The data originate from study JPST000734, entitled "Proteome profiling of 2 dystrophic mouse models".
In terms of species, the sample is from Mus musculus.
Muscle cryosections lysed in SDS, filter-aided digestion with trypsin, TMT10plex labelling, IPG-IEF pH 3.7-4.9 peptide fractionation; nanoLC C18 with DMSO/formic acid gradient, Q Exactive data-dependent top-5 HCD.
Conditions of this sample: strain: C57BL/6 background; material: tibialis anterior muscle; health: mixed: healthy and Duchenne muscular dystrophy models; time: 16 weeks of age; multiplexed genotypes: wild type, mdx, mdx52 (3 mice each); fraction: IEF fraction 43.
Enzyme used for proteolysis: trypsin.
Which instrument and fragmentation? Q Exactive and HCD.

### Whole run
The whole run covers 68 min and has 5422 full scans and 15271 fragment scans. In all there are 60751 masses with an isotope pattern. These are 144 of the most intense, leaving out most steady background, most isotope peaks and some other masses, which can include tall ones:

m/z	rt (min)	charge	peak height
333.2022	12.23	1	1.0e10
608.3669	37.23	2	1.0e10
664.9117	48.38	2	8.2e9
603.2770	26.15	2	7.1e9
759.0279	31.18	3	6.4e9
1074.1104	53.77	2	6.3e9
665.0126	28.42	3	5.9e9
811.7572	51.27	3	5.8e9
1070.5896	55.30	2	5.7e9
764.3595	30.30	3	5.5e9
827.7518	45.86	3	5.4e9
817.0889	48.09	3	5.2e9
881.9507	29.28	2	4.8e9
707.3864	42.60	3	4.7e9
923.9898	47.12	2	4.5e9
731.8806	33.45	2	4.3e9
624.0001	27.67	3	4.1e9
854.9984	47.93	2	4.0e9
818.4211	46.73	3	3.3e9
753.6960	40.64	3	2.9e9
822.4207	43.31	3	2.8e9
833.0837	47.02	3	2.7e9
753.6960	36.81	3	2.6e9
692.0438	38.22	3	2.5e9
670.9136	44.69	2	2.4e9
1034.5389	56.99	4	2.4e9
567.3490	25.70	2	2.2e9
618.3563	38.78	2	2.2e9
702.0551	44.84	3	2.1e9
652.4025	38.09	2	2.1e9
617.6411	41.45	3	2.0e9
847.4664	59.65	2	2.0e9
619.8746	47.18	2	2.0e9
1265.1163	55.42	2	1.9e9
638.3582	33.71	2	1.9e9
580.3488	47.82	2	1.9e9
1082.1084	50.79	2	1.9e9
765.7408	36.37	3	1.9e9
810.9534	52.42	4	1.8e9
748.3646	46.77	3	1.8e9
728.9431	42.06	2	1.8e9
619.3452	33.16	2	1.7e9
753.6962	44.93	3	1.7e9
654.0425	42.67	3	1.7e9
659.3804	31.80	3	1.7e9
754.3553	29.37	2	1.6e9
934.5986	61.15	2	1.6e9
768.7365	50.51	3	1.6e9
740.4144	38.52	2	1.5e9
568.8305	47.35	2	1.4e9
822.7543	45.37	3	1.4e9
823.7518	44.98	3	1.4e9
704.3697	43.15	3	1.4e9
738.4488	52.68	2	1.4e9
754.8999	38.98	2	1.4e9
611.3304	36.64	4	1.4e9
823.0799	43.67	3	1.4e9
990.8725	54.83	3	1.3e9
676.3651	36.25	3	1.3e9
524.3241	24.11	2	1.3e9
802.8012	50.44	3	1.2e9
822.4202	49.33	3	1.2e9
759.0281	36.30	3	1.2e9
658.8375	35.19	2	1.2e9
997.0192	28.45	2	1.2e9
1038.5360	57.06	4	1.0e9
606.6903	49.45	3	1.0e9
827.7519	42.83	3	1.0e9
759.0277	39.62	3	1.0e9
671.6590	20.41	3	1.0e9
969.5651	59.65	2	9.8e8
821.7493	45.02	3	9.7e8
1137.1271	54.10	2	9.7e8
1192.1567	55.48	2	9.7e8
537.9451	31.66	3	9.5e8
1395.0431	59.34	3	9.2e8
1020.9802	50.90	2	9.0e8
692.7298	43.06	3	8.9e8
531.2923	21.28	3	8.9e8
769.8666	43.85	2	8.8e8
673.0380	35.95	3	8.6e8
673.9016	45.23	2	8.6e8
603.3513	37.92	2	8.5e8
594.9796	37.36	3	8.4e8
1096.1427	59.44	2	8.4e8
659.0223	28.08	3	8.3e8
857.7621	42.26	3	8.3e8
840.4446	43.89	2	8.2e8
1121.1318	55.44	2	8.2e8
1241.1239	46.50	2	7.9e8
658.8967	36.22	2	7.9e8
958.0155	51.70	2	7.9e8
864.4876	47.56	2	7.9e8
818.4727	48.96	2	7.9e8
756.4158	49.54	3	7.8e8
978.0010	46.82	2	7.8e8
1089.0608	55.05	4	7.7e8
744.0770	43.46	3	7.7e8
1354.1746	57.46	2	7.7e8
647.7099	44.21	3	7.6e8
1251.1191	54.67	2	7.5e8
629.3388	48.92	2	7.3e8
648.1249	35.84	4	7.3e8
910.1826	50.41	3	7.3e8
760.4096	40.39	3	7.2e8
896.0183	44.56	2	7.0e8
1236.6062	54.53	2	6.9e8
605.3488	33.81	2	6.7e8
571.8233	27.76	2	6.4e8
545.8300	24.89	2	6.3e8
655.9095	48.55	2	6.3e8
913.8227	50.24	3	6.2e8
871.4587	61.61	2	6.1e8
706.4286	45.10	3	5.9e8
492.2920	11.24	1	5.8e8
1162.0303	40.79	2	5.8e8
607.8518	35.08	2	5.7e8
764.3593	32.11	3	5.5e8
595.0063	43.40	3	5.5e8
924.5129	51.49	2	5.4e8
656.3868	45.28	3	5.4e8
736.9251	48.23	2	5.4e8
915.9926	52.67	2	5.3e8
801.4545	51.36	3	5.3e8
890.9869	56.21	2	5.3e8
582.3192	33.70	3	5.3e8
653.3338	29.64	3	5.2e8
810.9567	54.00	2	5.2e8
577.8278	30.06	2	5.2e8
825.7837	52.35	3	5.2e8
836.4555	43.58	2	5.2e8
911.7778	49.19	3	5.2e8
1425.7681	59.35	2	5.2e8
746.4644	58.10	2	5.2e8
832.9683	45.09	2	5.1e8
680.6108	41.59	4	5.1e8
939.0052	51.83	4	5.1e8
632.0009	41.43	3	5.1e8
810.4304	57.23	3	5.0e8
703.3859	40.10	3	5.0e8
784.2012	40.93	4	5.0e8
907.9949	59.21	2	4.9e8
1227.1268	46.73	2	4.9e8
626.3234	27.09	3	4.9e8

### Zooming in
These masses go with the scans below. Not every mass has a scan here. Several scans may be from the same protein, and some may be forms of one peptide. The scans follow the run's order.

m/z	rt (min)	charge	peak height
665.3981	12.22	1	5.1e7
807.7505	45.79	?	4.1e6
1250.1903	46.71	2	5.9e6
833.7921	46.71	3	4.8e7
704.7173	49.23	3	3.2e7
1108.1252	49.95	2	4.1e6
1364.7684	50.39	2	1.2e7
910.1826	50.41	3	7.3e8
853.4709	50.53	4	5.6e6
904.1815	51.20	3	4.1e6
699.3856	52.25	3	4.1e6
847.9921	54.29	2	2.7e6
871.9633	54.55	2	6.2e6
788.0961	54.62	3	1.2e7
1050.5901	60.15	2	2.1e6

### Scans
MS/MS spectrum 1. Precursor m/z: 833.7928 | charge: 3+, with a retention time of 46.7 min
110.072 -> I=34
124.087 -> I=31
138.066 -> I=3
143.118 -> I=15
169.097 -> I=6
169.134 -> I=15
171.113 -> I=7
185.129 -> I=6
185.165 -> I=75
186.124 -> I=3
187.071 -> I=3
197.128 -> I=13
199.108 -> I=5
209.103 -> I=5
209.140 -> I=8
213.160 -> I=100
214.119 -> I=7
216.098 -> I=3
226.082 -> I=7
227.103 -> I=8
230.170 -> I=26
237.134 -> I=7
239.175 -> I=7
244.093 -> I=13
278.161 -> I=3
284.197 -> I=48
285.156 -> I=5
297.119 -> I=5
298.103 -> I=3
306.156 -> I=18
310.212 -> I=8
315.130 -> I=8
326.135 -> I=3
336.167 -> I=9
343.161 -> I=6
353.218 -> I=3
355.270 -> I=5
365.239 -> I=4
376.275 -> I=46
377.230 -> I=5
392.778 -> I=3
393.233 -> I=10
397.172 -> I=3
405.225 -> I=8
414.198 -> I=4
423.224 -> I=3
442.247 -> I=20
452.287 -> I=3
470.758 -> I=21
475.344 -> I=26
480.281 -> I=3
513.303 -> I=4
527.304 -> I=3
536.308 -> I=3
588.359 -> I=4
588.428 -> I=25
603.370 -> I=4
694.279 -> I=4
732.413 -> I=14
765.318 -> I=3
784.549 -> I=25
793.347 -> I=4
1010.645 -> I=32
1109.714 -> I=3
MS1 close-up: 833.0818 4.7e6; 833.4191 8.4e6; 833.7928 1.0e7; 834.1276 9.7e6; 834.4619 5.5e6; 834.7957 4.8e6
Peptide call: VLAVNEAGESDPAHVPEPVLVK(+229.16) (confidence 90%)
Source protein: Titin (Ttn, A2ASS6)
Fragment annotation: b2 at 213.160, a2 at 185.165, b3 at 284.197, y1 at 376.275, H immonium at 110.072, y7 at 1010.645, intact tag at 230.170, y2 at 475.344, y3 at 588.428, y5 at 784.549, internal PAH at 306.156, internal VP-CO at 169.134, internal AV-CO at 143.118, internal NE at 244.093, internal VP at 197.128, internal HV-CO at 209.140, internal NEA at 315.130, internal PAHV at 405.225, internal PVL at 310.212, internal PE at 227.103, internal NE-H2O at 226.082, internal AV at 171.113, internal VN at 214.119, internal HV at 237.134, internal LA at 185.129, internal VNE at 343.161, internal PA at 169.097, internal AVN at 285.156, internal NEA-H2O at 297.119, internal AH at 209.103, internal PE-CO at 199.108, internal AVNE at 414.198, internal GE at 187.071, internal NE-CO at 216.098, internal PEPVL at 536.308, y8 at 1109.714, internal VN-CO at 186.124, internal VPEP at 423.224, y5 2+ at 392.778, b5-NH3 at 480.281

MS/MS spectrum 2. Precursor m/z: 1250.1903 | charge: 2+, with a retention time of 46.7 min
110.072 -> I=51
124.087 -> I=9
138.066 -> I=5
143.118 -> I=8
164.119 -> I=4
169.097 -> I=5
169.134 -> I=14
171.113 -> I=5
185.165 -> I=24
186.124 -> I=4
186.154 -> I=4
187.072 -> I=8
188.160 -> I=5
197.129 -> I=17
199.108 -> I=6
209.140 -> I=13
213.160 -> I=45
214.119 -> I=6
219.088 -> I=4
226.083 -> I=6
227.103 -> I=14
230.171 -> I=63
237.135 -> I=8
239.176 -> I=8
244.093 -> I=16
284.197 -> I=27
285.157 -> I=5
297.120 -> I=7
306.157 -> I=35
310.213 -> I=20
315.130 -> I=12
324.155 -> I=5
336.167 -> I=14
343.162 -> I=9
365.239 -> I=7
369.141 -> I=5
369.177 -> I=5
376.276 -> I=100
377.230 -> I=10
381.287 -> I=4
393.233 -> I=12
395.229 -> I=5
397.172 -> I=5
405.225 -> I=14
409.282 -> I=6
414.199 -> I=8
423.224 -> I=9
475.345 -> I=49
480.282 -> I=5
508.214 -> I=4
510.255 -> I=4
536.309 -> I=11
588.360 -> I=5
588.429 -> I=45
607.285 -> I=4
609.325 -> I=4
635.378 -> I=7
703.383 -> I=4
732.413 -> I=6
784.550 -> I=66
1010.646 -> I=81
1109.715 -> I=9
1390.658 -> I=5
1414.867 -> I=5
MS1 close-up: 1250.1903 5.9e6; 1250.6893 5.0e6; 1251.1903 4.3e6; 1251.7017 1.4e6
The same neutral mass as scan 1, in a different charge state and at about the same time. Recurring here: that scan's b2, b3, y1, y2, y3, y5, y7 and y8.
Peptide call: VLAVNEAGESDPAHVPEPVLVK(+229.16) (confidence 90%)
Source protein: Titin (Ttn, A2ASS6)
Fragment annotation: y1 at 376.276, y7 at 1010.646, y5 at 784.550, intact tag at 230.171, H immonium at 110.072, y2 at 475.345, b2 at 213.160, y3 at 588.429, internal PAH at 306.157, b3 at 284.197, a2 at 185.165, internal PVL at 310.213, internal VP at 197.129, internal NE at 244.093, internal VP-CO at 169.134, internal PE at 227.103, internal PAHV at 405.225, internal HV-CO at 209.140, internal NEA at 315.130, internal PEPVL at 536.309, internal VNE at 343.162, y8 at 1109.715, internal VPEP at 423.224, internal AVNE at 414.199, internal AV-CO at 143.118, internal HV at 237.135, internal GE at 187.072, internal PEPVLV at 635.378, internal NEA-H2O at 297.120, internal PVLV at 409.282, internal VN at 214.119, internal NE-H2O at 226.083, internal PE-CO at 199.108, internal PEP at 324.155, b5-NH3 at 480.282, internal AVN at 285.157, internal PA at 169.097, y11 at 1414.867, internal AV at 171.113, b14 at 1390.658, internal VN-CO at 186.124, b6-NH3 at 609.325

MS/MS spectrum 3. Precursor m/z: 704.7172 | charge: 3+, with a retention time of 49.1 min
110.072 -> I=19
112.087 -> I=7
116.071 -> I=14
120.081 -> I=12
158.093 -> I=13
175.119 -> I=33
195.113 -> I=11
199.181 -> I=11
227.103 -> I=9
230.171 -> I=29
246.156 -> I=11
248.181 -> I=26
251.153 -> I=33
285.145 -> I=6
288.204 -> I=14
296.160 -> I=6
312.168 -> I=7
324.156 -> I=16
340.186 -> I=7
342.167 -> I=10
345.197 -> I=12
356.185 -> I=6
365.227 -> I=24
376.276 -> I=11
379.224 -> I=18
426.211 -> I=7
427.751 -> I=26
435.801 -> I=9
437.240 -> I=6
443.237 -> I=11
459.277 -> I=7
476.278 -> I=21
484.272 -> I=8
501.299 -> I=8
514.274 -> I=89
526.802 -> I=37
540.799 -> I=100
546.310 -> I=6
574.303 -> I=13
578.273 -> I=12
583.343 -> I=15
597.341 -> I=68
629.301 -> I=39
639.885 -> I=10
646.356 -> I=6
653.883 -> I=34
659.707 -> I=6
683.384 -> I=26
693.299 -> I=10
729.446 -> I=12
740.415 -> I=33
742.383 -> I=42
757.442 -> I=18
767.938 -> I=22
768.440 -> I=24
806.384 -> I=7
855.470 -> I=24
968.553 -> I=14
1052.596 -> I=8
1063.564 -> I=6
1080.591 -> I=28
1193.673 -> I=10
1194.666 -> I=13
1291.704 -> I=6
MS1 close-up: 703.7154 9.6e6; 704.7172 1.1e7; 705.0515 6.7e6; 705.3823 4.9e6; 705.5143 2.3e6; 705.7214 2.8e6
Peptide call: (+229.16)-DRLE(+14.02)PPELILDANM(+15.99)AR (confidence 90%)
Source protein: Titin (Ttn, A2ASS6)
Fragment annotation: b7 2+ at 540.799, y5-CH4SO at 514.274, b8 2+ at 597.341, y7-CH4SO at 742.383, y6-CH4SO at 629.301, b9 2+ at 653.883, y1 at 175.119, b2 2+ at 251.153, b4-NH3 at 740.415, intact tag at 230.171, b7 at 1080.591, prec-CH4SO 3+ at 683.384, b5 2+ at 427.751, b11 2+ isotope at 768.440, y8-CH4SO at 855.470, b11 2+ at 767.938, b6 2+ at 476.278, b4 2+ at 379.224, b4 at 757.442, internal PPE at 324.156, y9-CH4SO at 968.553, b8 isotope at 1194.666, y1-NH3 at 158.093, y5 at 578.273, a4 at 729.446, b1 at 345.197, y2 at 246.156, y4-CH4SO at 443.237, internal PP at 195.113, y6 at 693.299, b8 at 1193.673, internal PE at 227.103, b2-NH3 at 484.272, b2 at 501.299, a7 at 1052.596, R-NH3 immonium at 112.087, y7 at 806.384, internal PEL at 340.186, internal PPEL at 437.240, b7-NH3 at 1063.564, y12-CH4SO at 1291.704

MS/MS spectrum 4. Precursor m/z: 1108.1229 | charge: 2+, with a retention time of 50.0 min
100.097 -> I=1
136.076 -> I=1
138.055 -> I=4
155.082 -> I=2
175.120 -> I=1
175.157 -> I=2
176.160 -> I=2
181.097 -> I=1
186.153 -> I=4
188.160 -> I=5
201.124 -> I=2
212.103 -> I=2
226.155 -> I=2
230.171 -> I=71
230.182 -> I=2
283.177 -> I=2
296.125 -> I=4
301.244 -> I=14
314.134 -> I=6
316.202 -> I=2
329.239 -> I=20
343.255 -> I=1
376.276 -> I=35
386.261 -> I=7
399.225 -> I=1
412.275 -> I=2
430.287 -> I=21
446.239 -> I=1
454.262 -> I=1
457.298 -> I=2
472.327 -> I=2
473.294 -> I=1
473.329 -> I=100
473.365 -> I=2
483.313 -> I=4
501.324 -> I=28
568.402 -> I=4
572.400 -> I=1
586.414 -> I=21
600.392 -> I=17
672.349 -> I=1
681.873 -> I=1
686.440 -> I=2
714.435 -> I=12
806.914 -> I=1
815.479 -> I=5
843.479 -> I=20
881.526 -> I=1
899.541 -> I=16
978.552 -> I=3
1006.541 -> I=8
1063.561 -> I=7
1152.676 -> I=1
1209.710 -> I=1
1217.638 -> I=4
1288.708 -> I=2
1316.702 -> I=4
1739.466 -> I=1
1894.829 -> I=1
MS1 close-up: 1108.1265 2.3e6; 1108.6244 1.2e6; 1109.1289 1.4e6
Peptide call: (+229.16)-VTAVNEYGPGVPTDIPK(+229.16) (confidence 99%)
Source protein: Titin (Ttn, A2ASS6)
Fragment annotation: y2 at 473.329, intact tag at 230.171, y1 at 376.276, b3 at 501.324, y3 at 586.414, b2 at 430.287, b6 at 843.479, b1 at 329.239, b4 at 600.392, y6 at 899.541, a1 at 301.244, b5 at 714.435, b7 at 1006.541, b8 at 1063.561, internal PTD at 314.134, a6 at 815.479, b10 at 1217.638, b3-H2O at 483.313, internal PTD-H2O at 296.125, b11 at 1316.702, y3-H2O at 568.402, a7 at 978.552, internal GP at 155.082, b2-H2O at 412.275, a11 at 1288.708, a5 at 686.440, internal GPG at 212.103, a4 at 572.400, y9 at 1152.676, y10 at 1209.710, Y immonium at 136.076, y6-H2O at 881.526

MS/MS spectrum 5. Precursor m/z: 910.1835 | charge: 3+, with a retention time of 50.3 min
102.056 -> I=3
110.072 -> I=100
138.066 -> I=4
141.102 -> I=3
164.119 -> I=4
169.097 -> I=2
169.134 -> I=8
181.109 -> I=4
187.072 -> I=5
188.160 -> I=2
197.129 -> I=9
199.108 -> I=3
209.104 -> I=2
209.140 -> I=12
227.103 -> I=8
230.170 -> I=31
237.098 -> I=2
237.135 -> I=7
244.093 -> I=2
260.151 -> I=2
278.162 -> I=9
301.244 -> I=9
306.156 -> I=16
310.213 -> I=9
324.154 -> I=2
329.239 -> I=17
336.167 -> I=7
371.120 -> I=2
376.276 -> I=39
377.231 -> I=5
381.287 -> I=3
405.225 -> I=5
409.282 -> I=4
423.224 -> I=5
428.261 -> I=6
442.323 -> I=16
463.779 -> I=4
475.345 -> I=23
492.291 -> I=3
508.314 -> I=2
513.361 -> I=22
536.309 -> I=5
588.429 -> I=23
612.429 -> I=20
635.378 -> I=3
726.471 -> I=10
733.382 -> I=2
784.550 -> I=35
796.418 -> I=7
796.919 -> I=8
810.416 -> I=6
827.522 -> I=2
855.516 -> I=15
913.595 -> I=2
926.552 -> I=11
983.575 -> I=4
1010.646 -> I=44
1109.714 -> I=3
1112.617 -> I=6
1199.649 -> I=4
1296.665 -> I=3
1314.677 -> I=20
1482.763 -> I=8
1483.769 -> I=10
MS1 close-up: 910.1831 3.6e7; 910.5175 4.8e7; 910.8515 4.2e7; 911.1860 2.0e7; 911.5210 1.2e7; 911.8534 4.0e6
Compared with scan 2, the neutral mass is about 229.16 Da heavier. Shared peaks include scan 2's y1, y2, y3, y5, y7 and y8. Shifted by that mass: scan 2's b2 to 442.323, b3 to 513.361.
Peptide call: (+229.16)-VLAVNEAGESDPAHVPEPVLVK(+229.16) (confidence 99%)
Source protein: Titin (Ttn, A2ASS6)
Fragment annotation: H immonium at 110.072, y7 at 1010.646, y1 at 376.276, y5 at 784.550, intact tag at 230.170, y2 at 475.345, y3 at 588.429, b3 at 513.361, b11 at 1314.677, b4 at 612.429, b1 at 329.239, b2 at 442.323, internal PAH at 306.156, b6 at 855.516, internal HV-CO at 209.140, b7 at 926.552, b5 at 726.471, b13 isotope at 1483.769, internal PVL at 310.213, a1 at 301.244, internal VP at 197.129, b13 at 1482.763, internal VP-CO at 169.134, internal PE at 227.103, internal HV at 237.135, b9 at 1112.617, b14 2+ at 810.416, internal PEPVL at 536.309, internal PAHV at 405.225, internal GE at 187.072, internal VPEP at 423.224, b8 at 983.575, internal AH-CO at 181.109, b10 at 1199.649, internal PVLV at 409.282, y8 at 1109.714, b11-H2O at 1296.665, internal PEPVLV at 635.378, internal PE-CO at 199.108, E immonium at 102.056, internal PA-CO at 141.102, internal NE at 244.093, internal PA at 169.097, internal PEP at 324.154, internal AH at 209.104, y6 at 913.595, a6 at 827.522

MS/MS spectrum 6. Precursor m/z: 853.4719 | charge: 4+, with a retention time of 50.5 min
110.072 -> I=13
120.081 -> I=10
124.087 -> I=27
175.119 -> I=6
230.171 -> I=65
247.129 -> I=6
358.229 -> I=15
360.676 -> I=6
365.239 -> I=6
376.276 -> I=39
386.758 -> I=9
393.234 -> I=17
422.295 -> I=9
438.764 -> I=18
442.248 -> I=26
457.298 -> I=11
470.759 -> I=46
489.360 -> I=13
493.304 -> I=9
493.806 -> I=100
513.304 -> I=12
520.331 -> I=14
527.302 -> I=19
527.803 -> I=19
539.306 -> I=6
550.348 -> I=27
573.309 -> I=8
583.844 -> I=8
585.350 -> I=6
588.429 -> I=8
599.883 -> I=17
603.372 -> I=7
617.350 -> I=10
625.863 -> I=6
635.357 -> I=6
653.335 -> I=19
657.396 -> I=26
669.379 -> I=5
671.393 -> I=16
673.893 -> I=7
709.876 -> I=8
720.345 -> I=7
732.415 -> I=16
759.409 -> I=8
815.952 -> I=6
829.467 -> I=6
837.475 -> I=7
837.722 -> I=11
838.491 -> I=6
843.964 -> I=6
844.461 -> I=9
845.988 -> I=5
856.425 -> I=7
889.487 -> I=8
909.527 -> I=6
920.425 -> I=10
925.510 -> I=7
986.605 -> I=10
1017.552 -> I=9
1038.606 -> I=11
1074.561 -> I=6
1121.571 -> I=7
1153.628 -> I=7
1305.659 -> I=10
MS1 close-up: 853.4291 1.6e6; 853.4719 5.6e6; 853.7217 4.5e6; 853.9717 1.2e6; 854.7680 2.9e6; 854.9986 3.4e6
Peptide call: (+229.16)-K(+229.16)GQVDLVDTM(+15.99)AFLVIPNSTRDDSGK(+229.16) selected as M+1 (confidence 99%)
Source protein: Titin (Ttn, A2ASS6)
Fragment annotation: b5 2+ at 493.806, intact tag at 230.171, y1 at 376.276, b6 2+ at 550.348, b8 2+ at 657.396, y10 2+ at 653.335, b7 2+ at 599.883, y3 at 520.331, y10 at 1305.659, b5 at 986.605, y4-H2O at 617.350, F immonium at 120.081, b3 2+ at 386.758, y11 2+ at 709.876, y12 2+ at 759.409, y14 2+ at 889.487, y13 2+ at 815.952, y4 at 635.357

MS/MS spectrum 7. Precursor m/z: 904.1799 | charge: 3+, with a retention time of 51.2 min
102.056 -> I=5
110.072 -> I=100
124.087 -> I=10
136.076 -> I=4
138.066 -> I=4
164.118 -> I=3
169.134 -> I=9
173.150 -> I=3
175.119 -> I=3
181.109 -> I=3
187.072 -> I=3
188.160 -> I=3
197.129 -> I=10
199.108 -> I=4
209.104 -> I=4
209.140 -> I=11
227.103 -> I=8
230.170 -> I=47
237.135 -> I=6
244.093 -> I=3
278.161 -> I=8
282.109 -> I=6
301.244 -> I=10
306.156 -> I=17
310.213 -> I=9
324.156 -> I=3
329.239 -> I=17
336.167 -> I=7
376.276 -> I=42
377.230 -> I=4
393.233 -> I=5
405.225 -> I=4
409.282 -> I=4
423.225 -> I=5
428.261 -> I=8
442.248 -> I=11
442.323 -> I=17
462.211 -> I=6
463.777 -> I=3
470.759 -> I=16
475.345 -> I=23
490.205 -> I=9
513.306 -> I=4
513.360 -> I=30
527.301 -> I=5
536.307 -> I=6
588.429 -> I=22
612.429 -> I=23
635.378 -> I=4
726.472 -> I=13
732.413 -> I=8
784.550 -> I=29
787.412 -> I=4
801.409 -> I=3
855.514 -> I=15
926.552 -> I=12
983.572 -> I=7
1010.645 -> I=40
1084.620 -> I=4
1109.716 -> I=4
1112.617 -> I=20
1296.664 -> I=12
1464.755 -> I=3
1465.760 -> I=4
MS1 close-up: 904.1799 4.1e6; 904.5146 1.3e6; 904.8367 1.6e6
Relative to scan 5, the neutral mass is about 18.01 Da lighter. The peaks in common include that scan's b8, b9, y1, y2, y3, y5, y7 and y8. Moved by the same mass, divided by the ion's charge: scan 5's b11 to 1296.664, b13 to 1464.755, b14 2+ to 801.409.
Peptide call: (+229.16)-VLAVNEAGESD(-18.01)PAHVPEPVLVK(+229.16) (confidence 65%) / (+229.16)-VLAVNEAGES(-18.01)DPAHVPEPVLVK(+229.16) (confidence 25%)
These differ only in where the modification sits.
Source protein: Titin (Ttn, A2ASS6)
Fragment annotation for the leading candidate: H immonium at 110.072, intact tag at 230.170, y1 at 376.276, y7 at 1010.645, b3 at 513.360, y5 at 784.550, b4 at 612.429, y2 at 475.345, y3 at 588.429, b9 at 1112.617, b2 at 442.323, b1 at 329.239, internal PAH at 306.156, b6 at 855.514, b5 at 726.472, b11 at 1296.664, b7 at 926.552, internal HV-CO at 209.140, internal VP at 197.129, a1 at 301.244, internal VP-CO at 169.134, internal PVL at 310.213, internal PE at 227.103, b8 at 983.572, internal SD(-18.01)P at 282.109, internal HV at 237.135, internal PEPVL at 536.307, E immonium at 102.056, internal VPEP at 423.225, internal AH at 209.104, internal PVLV at 409.282, internal PAHV at 405.225, internal PE-CO at 199.108, internal PEPVLV at 635.378, y8 at 1109.716, a9 at 1084.620, b13 isotope at 1465.760, b13 at 1464.755, internal NE at 244.093, internal AH-CO at 181.109, b14 2+ at 801.409, internal PEP at 324.156, internal GE at 187.072

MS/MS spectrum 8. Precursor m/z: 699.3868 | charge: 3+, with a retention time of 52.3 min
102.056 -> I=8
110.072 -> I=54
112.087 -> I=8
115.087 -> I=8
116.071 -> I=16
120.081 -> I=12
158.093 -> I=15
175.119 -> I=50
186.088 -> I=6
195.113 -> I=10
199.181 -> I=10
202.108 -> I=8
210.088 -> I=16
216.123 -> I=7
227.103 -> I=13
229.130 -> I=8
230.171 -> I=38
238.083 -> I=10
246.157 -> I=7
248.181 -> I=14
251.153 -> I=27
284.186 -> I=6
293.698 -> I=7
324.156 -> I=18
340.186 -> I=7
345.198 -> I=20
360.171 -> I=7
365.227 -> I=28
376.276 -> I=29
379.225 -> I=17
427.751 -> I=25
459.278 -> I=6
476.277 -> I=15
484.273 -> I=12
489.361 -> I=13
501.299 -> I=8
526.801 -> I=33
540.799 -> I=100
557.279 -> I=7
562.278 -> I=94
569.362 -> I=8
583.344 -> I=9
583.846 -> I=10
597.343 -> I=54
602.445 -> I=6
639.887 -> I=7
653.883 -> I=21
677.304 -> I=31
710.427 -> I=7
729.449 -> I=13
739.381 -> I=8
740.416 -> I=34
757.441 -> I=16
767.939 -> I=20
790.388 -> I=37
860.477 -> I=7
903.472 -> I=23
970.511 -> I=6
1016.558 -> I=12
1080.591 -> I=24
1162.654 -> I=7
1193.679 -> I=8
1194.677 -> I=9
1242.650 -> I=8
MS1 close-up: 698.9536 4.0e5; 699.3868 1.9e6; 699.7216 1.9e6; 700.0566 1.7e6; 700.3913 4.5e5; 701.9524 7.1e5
Against scan 3, the neutral mass is about 15.99 Da lighter. Recurring here: that scan's b7, b7 2+, b8, b8 2+, b9 2+, b11 2+, y1 and y2. Moved by the same mass: scan 3's y5 to 562.278, y6 to 677.304, y7 to 790.388.
Peptide call: (+229.16)-DRLE(+14.02)PPELILDANMAR (confidence 90%)
Source protein: Titin (Ttn, A2ASS6)
Fragment annotation: b7 2+ at 540.799, y5 at 562.278, b8 2+ at 597.343, y1 at 175.119, intact tag at 230.171, y7 at 790.388, b4-NH3 at 740.416, y6 at 677.304, b2 2+ at 251.153, b5 2+ at 427.751, b7 at 1080.591, y8 at 903.472, b9 2+ at 653.883, b11 2+ at 767.939, b1 at 345.198, internal PPE at 324.156, b4 2+ at 379.225, b4 at 757.441, b6 2+ at 476.277, y1-NH3 at 158.093, a4 at 729.449, internal PE at 227.103, y9 at 1016.558, b2-NH3 at 484.273, internal PP at 195.113, b8 isotope at 1194.677, R-NH3 immonium at 112.087, b2 at 501.299, y2-NH3 at 229.130, b8 at 1193.679, E immonium at 102.056, y11 at 1242.650, y2 at 246.157, internal PEL at 340.186, y3-NH3 at 360.171, b10 2+ at 710.427, b13 2+ at 860.477, internal AN at 186.088

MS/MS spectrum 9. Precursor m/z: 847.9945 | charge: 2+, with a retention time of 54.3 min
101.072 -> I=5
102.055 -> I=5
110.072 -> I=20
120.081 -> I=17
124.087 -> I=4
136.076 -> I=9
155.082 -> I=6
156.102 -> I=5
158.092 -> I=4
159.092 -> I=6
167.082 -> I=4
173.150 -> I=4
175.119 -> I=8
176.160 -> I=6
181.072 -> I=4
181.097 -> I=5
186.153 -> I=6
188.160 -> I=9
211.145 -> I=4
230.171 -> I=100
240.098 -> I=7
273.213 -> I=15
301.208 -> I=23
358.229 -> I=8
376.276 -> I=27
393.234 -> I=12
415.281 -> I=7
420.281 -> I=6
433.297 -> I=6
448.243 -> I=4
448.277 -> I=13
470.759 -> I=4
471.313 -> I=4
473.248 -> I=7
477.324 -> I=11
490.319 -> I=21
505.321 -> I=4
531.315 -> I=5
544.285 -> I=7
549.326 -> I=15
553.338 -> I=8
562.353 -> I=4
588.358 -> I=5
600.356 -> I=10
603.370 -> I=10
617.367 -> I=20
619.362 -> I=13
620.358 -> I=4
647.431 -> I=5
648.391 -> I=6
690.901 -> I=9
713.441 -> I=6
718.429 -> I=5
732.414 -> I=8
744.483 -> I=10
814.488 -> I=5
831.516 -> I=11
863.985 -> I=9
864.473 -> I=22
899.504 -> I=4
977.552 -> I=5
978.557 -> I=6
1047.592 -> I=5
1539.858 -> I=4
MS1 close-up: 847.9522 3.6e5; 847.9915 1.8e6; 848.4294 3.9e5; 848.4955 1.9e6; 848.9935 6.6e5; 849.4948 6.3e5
Peptide call: (+229.16)-AFTVTDLVEGGK(+229.16) (confidence 99%)
Source protein: Titin (Ttn, A2ASS6)
Fragment annotation: intact tag at 230.171, y1 at 376.276, b1 at 301.208, b6 at 864.473, y3 at 490.319, F immonium at 120.081, b3 at 549.326, a1 at 273.213, b2 at 448.277, y4 at 619.362, y6 at 831.516, b4 at 648.391, b7 isotope at 978.557, y2 at 433.297, a2 at 420.281, E immonium at 102.055, y8 at 1047.592, y5 at 718.429, b7 at 977.552, b3-H2O at 531.315, y6-NH3 at 814.488

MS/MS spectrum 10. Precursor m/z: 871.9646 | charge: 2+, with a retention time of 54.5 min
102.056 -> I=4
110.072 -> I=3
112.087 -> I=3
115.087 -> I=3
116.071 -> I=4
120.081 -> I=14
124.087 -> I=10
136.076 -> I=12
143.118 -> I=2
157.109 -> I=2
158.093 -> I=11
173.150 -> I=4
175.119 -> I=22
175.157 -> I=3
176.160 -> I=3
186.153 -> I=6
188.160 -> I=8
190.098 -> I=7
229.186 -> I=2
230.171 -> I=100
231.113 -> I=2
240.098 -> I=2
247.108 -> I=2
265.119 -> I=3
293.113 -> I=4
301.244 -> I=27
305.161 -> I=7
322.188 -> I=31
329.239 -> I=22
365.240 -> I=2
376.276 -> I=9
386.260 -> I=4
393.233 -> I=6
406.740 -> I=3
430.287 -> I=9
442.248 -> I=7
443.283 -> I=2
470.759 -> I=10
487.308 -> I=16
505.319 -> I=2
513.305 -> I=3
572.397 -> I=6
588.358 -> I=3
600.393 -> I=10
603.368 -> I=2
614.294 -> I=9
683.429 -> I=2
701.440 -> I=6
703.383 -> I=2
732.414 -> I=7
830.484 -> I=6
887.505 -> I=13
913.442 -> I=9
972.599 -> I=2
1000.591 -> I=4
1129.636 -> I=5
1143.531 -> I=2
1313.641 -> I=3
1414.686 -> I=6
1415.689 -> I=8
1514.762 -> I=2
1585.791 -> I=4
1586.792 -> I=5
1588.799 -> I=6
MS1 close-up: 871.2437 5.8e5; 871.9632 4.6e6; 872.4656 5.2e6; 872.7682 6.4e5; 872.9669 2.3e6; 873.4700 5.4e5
Peptide call: (+229.16)-VTGLTEGLEYEFR (confidence 99%)
Source protein: Titin (Ttn, A2ASS6)
Fragment annotation: intact tag at 230.171, y2 at 322.188, a1 at 301.244, y1 at 175.119, b1 at 329.239, b3 at 487.308, F immonium at 120.081, b7 at 887.505, Y immonium at 136.076, y1-NH3 at 158.093, b4 at 600.393, y7 at 913.442, y4 at 614.294, b2 at 430.287, y12 isotope at 1415.689, y2-NH3 at 305.161, a4 at 572.397, y12 at 1414.686, b5 at 701.440, b6 at 830.484, b9 at 1129.636, E immonium at 102.056, b8 at 1000.591, internal EY at 293.113, y11 at 1313.641, internal EY-CO at 265.119, R-NH3 immonium at 112.087, y9 at 1143.531, a8 at 972.599, b5-H2O at 683.429, y1-H2O at 157.109

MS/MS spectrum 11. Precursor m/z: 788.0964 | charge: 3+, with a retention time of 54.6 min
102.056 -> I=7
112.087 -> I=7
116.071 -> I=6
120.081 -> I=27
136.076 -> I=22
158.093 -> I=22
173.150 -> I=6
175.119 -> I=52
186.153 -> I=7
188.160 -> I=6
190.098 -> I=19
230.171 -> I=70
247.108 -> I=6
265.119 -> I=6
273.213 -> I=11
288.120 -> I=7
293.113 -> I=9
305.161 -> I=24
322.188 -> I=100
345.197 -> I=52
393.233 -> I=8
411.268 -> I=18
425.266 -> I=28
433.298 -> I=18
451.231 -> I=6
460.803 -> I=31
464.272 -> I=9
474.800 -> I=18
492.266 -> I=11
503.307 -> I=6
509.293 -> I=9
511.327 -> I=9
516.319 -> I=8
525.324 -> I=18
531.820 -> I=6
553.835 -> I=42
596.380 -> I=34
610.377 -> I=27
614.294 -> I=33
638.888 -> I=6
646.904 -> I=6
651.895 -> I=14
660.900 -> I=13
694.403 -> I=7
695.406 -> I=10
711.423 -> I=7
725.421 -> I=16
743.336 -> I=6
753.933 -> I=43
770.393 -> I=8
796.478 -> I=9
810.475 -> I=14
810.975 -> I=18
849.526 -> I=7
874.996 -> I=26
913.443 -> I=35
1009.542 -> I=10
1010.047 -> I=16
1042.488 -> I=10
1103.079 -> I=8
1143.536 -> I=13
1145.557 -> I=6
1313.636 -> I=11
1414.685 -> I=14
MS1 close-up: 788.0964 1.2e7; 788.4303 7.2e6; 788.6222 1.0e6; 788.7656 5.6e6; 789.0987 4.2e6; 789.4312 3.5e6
Compared with scan 10, this peptide measures about 619.35 Da heavier. The peaks in common include that scan's y1, y2, y4, y7, y9, y11 and y12.
Peptide call: (+229.16)-DFK(+229.16)VTGLTEGLEYEFR (confidence 99%)
Source protein: Titin (Ttn, A2ASS6)
Fragment annotation: y2 at 322.188, intact tag at 230.171, b1 at 345.197, y1 at 175.119, b10 2+ at 753.933, b6 2+ at 553.835, y7 at 913.443, y4 at 614.294, b3 2+ at 425.266, F immonium at 120.081, b7 2+ at 610.377, b12 2+ at 874.996, y2-NH3 at 305.161, y1-NH3 at 158.093, Y immonium at 136.076, b4 2+ at 474.800, b5 2+ at 525.324, b11 2+ isotope at 810.975, b9 2+ at 725.421, y15 2+ isotope at 1010.047, y12 at 1414.685, b8-H2O 2+ at 651.895, b11 2+ at 810.475, b8 2+ at 660.900, y9 at 1143.536, b2 at 492.266, y11 at 1313.636, y8 at 1042.488, y15 2+ at 1009.542, internal EY at 293.113, a2 at 464.272, b5-H2O 2+ at 516.319, R-NH3 immonium at 112.087, E immonium at 102.056, internal TEG at 288.120, b3 at 849.526, internal EY-CO at 265.119, y5 at 743.336, y3 at 451.231

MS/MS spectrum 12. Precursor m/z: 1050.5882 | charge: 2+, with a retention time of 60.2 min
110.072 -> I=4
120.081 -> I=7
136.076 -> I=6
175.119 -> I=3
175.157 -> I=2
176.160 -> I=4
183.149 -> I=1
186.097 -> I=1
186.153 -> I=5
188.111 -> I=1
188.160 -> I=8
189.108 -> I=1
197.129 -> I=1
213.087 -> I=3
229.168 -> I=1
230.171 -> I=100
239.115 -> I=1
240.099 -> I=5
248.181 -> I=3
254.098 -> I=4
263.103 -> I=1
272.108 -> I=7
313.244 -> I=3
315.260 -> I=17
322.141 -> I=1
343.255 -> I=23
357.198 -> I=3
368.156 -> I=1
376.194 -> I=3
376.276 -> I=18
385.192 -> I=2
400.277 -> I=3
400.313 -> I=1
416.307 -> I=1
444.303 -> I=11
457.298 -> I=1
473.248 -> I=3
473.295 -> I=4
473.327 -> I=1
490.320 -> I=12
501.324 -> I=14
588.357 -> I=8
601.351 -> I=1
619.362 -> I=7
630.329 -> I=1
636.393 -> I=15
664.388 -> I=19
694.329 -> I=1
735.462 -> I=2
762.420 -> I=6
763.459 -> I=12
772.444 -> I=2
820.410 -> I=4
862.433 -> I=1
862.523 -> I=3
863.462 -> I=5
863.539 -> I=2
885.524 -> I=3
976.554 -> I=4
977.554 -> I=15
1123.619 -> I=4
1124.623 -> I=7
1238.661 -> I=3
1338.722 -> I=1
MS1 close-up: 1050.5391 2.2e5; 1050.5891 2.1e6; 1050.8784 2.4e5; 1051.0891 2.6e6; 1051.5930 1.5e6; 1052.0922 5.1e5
Peptide call: (+229.16)-ITGYVVDFLTE(+14.02)ENK(+229.16) (confidence 90%)
Source protein: Titin (Ttn, A2ASS6)
Fragment annotation: intact tag at 230.171, b1 at 343.255, b4 at 664.388, y1 at 376.276, a1 at 315.260, a4 at 636.393, b7 at 977.554, b3 at 501.324, b5 at 763.459, y2 at 490.320, b2 at 444.303, y3 at 619.362, b8 at 1124.623, F immonium at 120.081, y4 at 762.420, Y immonium at 136.076, y5 at 863.462, y2-NH3 at 473.295, y7 at 1123.619, y6 at 976.554, b6 at 862.523, a5 at 735.462, a2 at 416.307, y3-H2O at 601.351, a3 at 473.327, internal DF at 263.103, internal TGY at 322.141

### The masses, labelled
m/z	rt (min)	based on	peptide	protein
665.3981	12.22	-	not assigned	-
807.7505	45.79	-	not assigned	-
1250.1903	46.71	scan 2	VLAVNEAGESDPAHVPEPVLVK(+229.16)	Ttn
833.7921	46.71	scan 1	VLAVNEAGESDPAHVPEPVLVK(+229.16)	Ttn
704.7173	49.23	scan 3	(+229.16)-DRLE(+14.02)PPELILDANM(+15.99)AR	Ttn
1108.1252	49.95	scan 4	(+229.16)-VTAVNEYGPGVPTDIPK(+229.16)	Ttn
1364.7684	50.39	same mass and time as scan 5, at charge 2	(+229.16)-VLAVNEAGESDPAHVPEPVLVK(+229.16)	Ttn
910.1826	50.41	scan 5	(+229.16)-VLAVNEAGESDPAHVPEPVLVK(+229.16)	Ttn
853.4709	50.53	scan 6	(+229.16)-K(+229.16)GQVDLVDTM(+15.99)AFLVIPNSTRDDSGK(+229.16) selected as M+1	Ttn
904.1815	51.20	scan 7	(+229.16)-VLAVNEAGESD(-18.01)PAHVPEPVLVK(+229.16) (site uncertain)	Ttn
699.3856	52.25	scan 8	(+229.16)-DRLE(+14.02)PPELILDANMAR	Ttn
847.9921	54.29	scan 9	(+229.16)-AFTVTDLVEGGK(+229.16)	Ttn
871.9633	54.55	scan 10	(+229.16)-VTGLTEGLEYEFR	Ttn
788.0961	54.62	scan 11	(+229.16)-DFK(+229.16)VTGLTEGLEYEFR	Ttn
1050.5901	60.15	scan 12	(+229.16)-ITGYVVDFLTE(+14.02)ENK(+229.16)	Ttn

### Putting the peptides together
- Scans 1, 2, 3, 4, 5, 6, 7, 8, 9, 10, 11 and 12: 8 peptides of Titin (Ttn, A2ASS6). These scans cover residues 18978-19015, 20440-20464, 20561-20577, 21704-21717, 22023-22038 and 22121-22132 of its 35213 residues.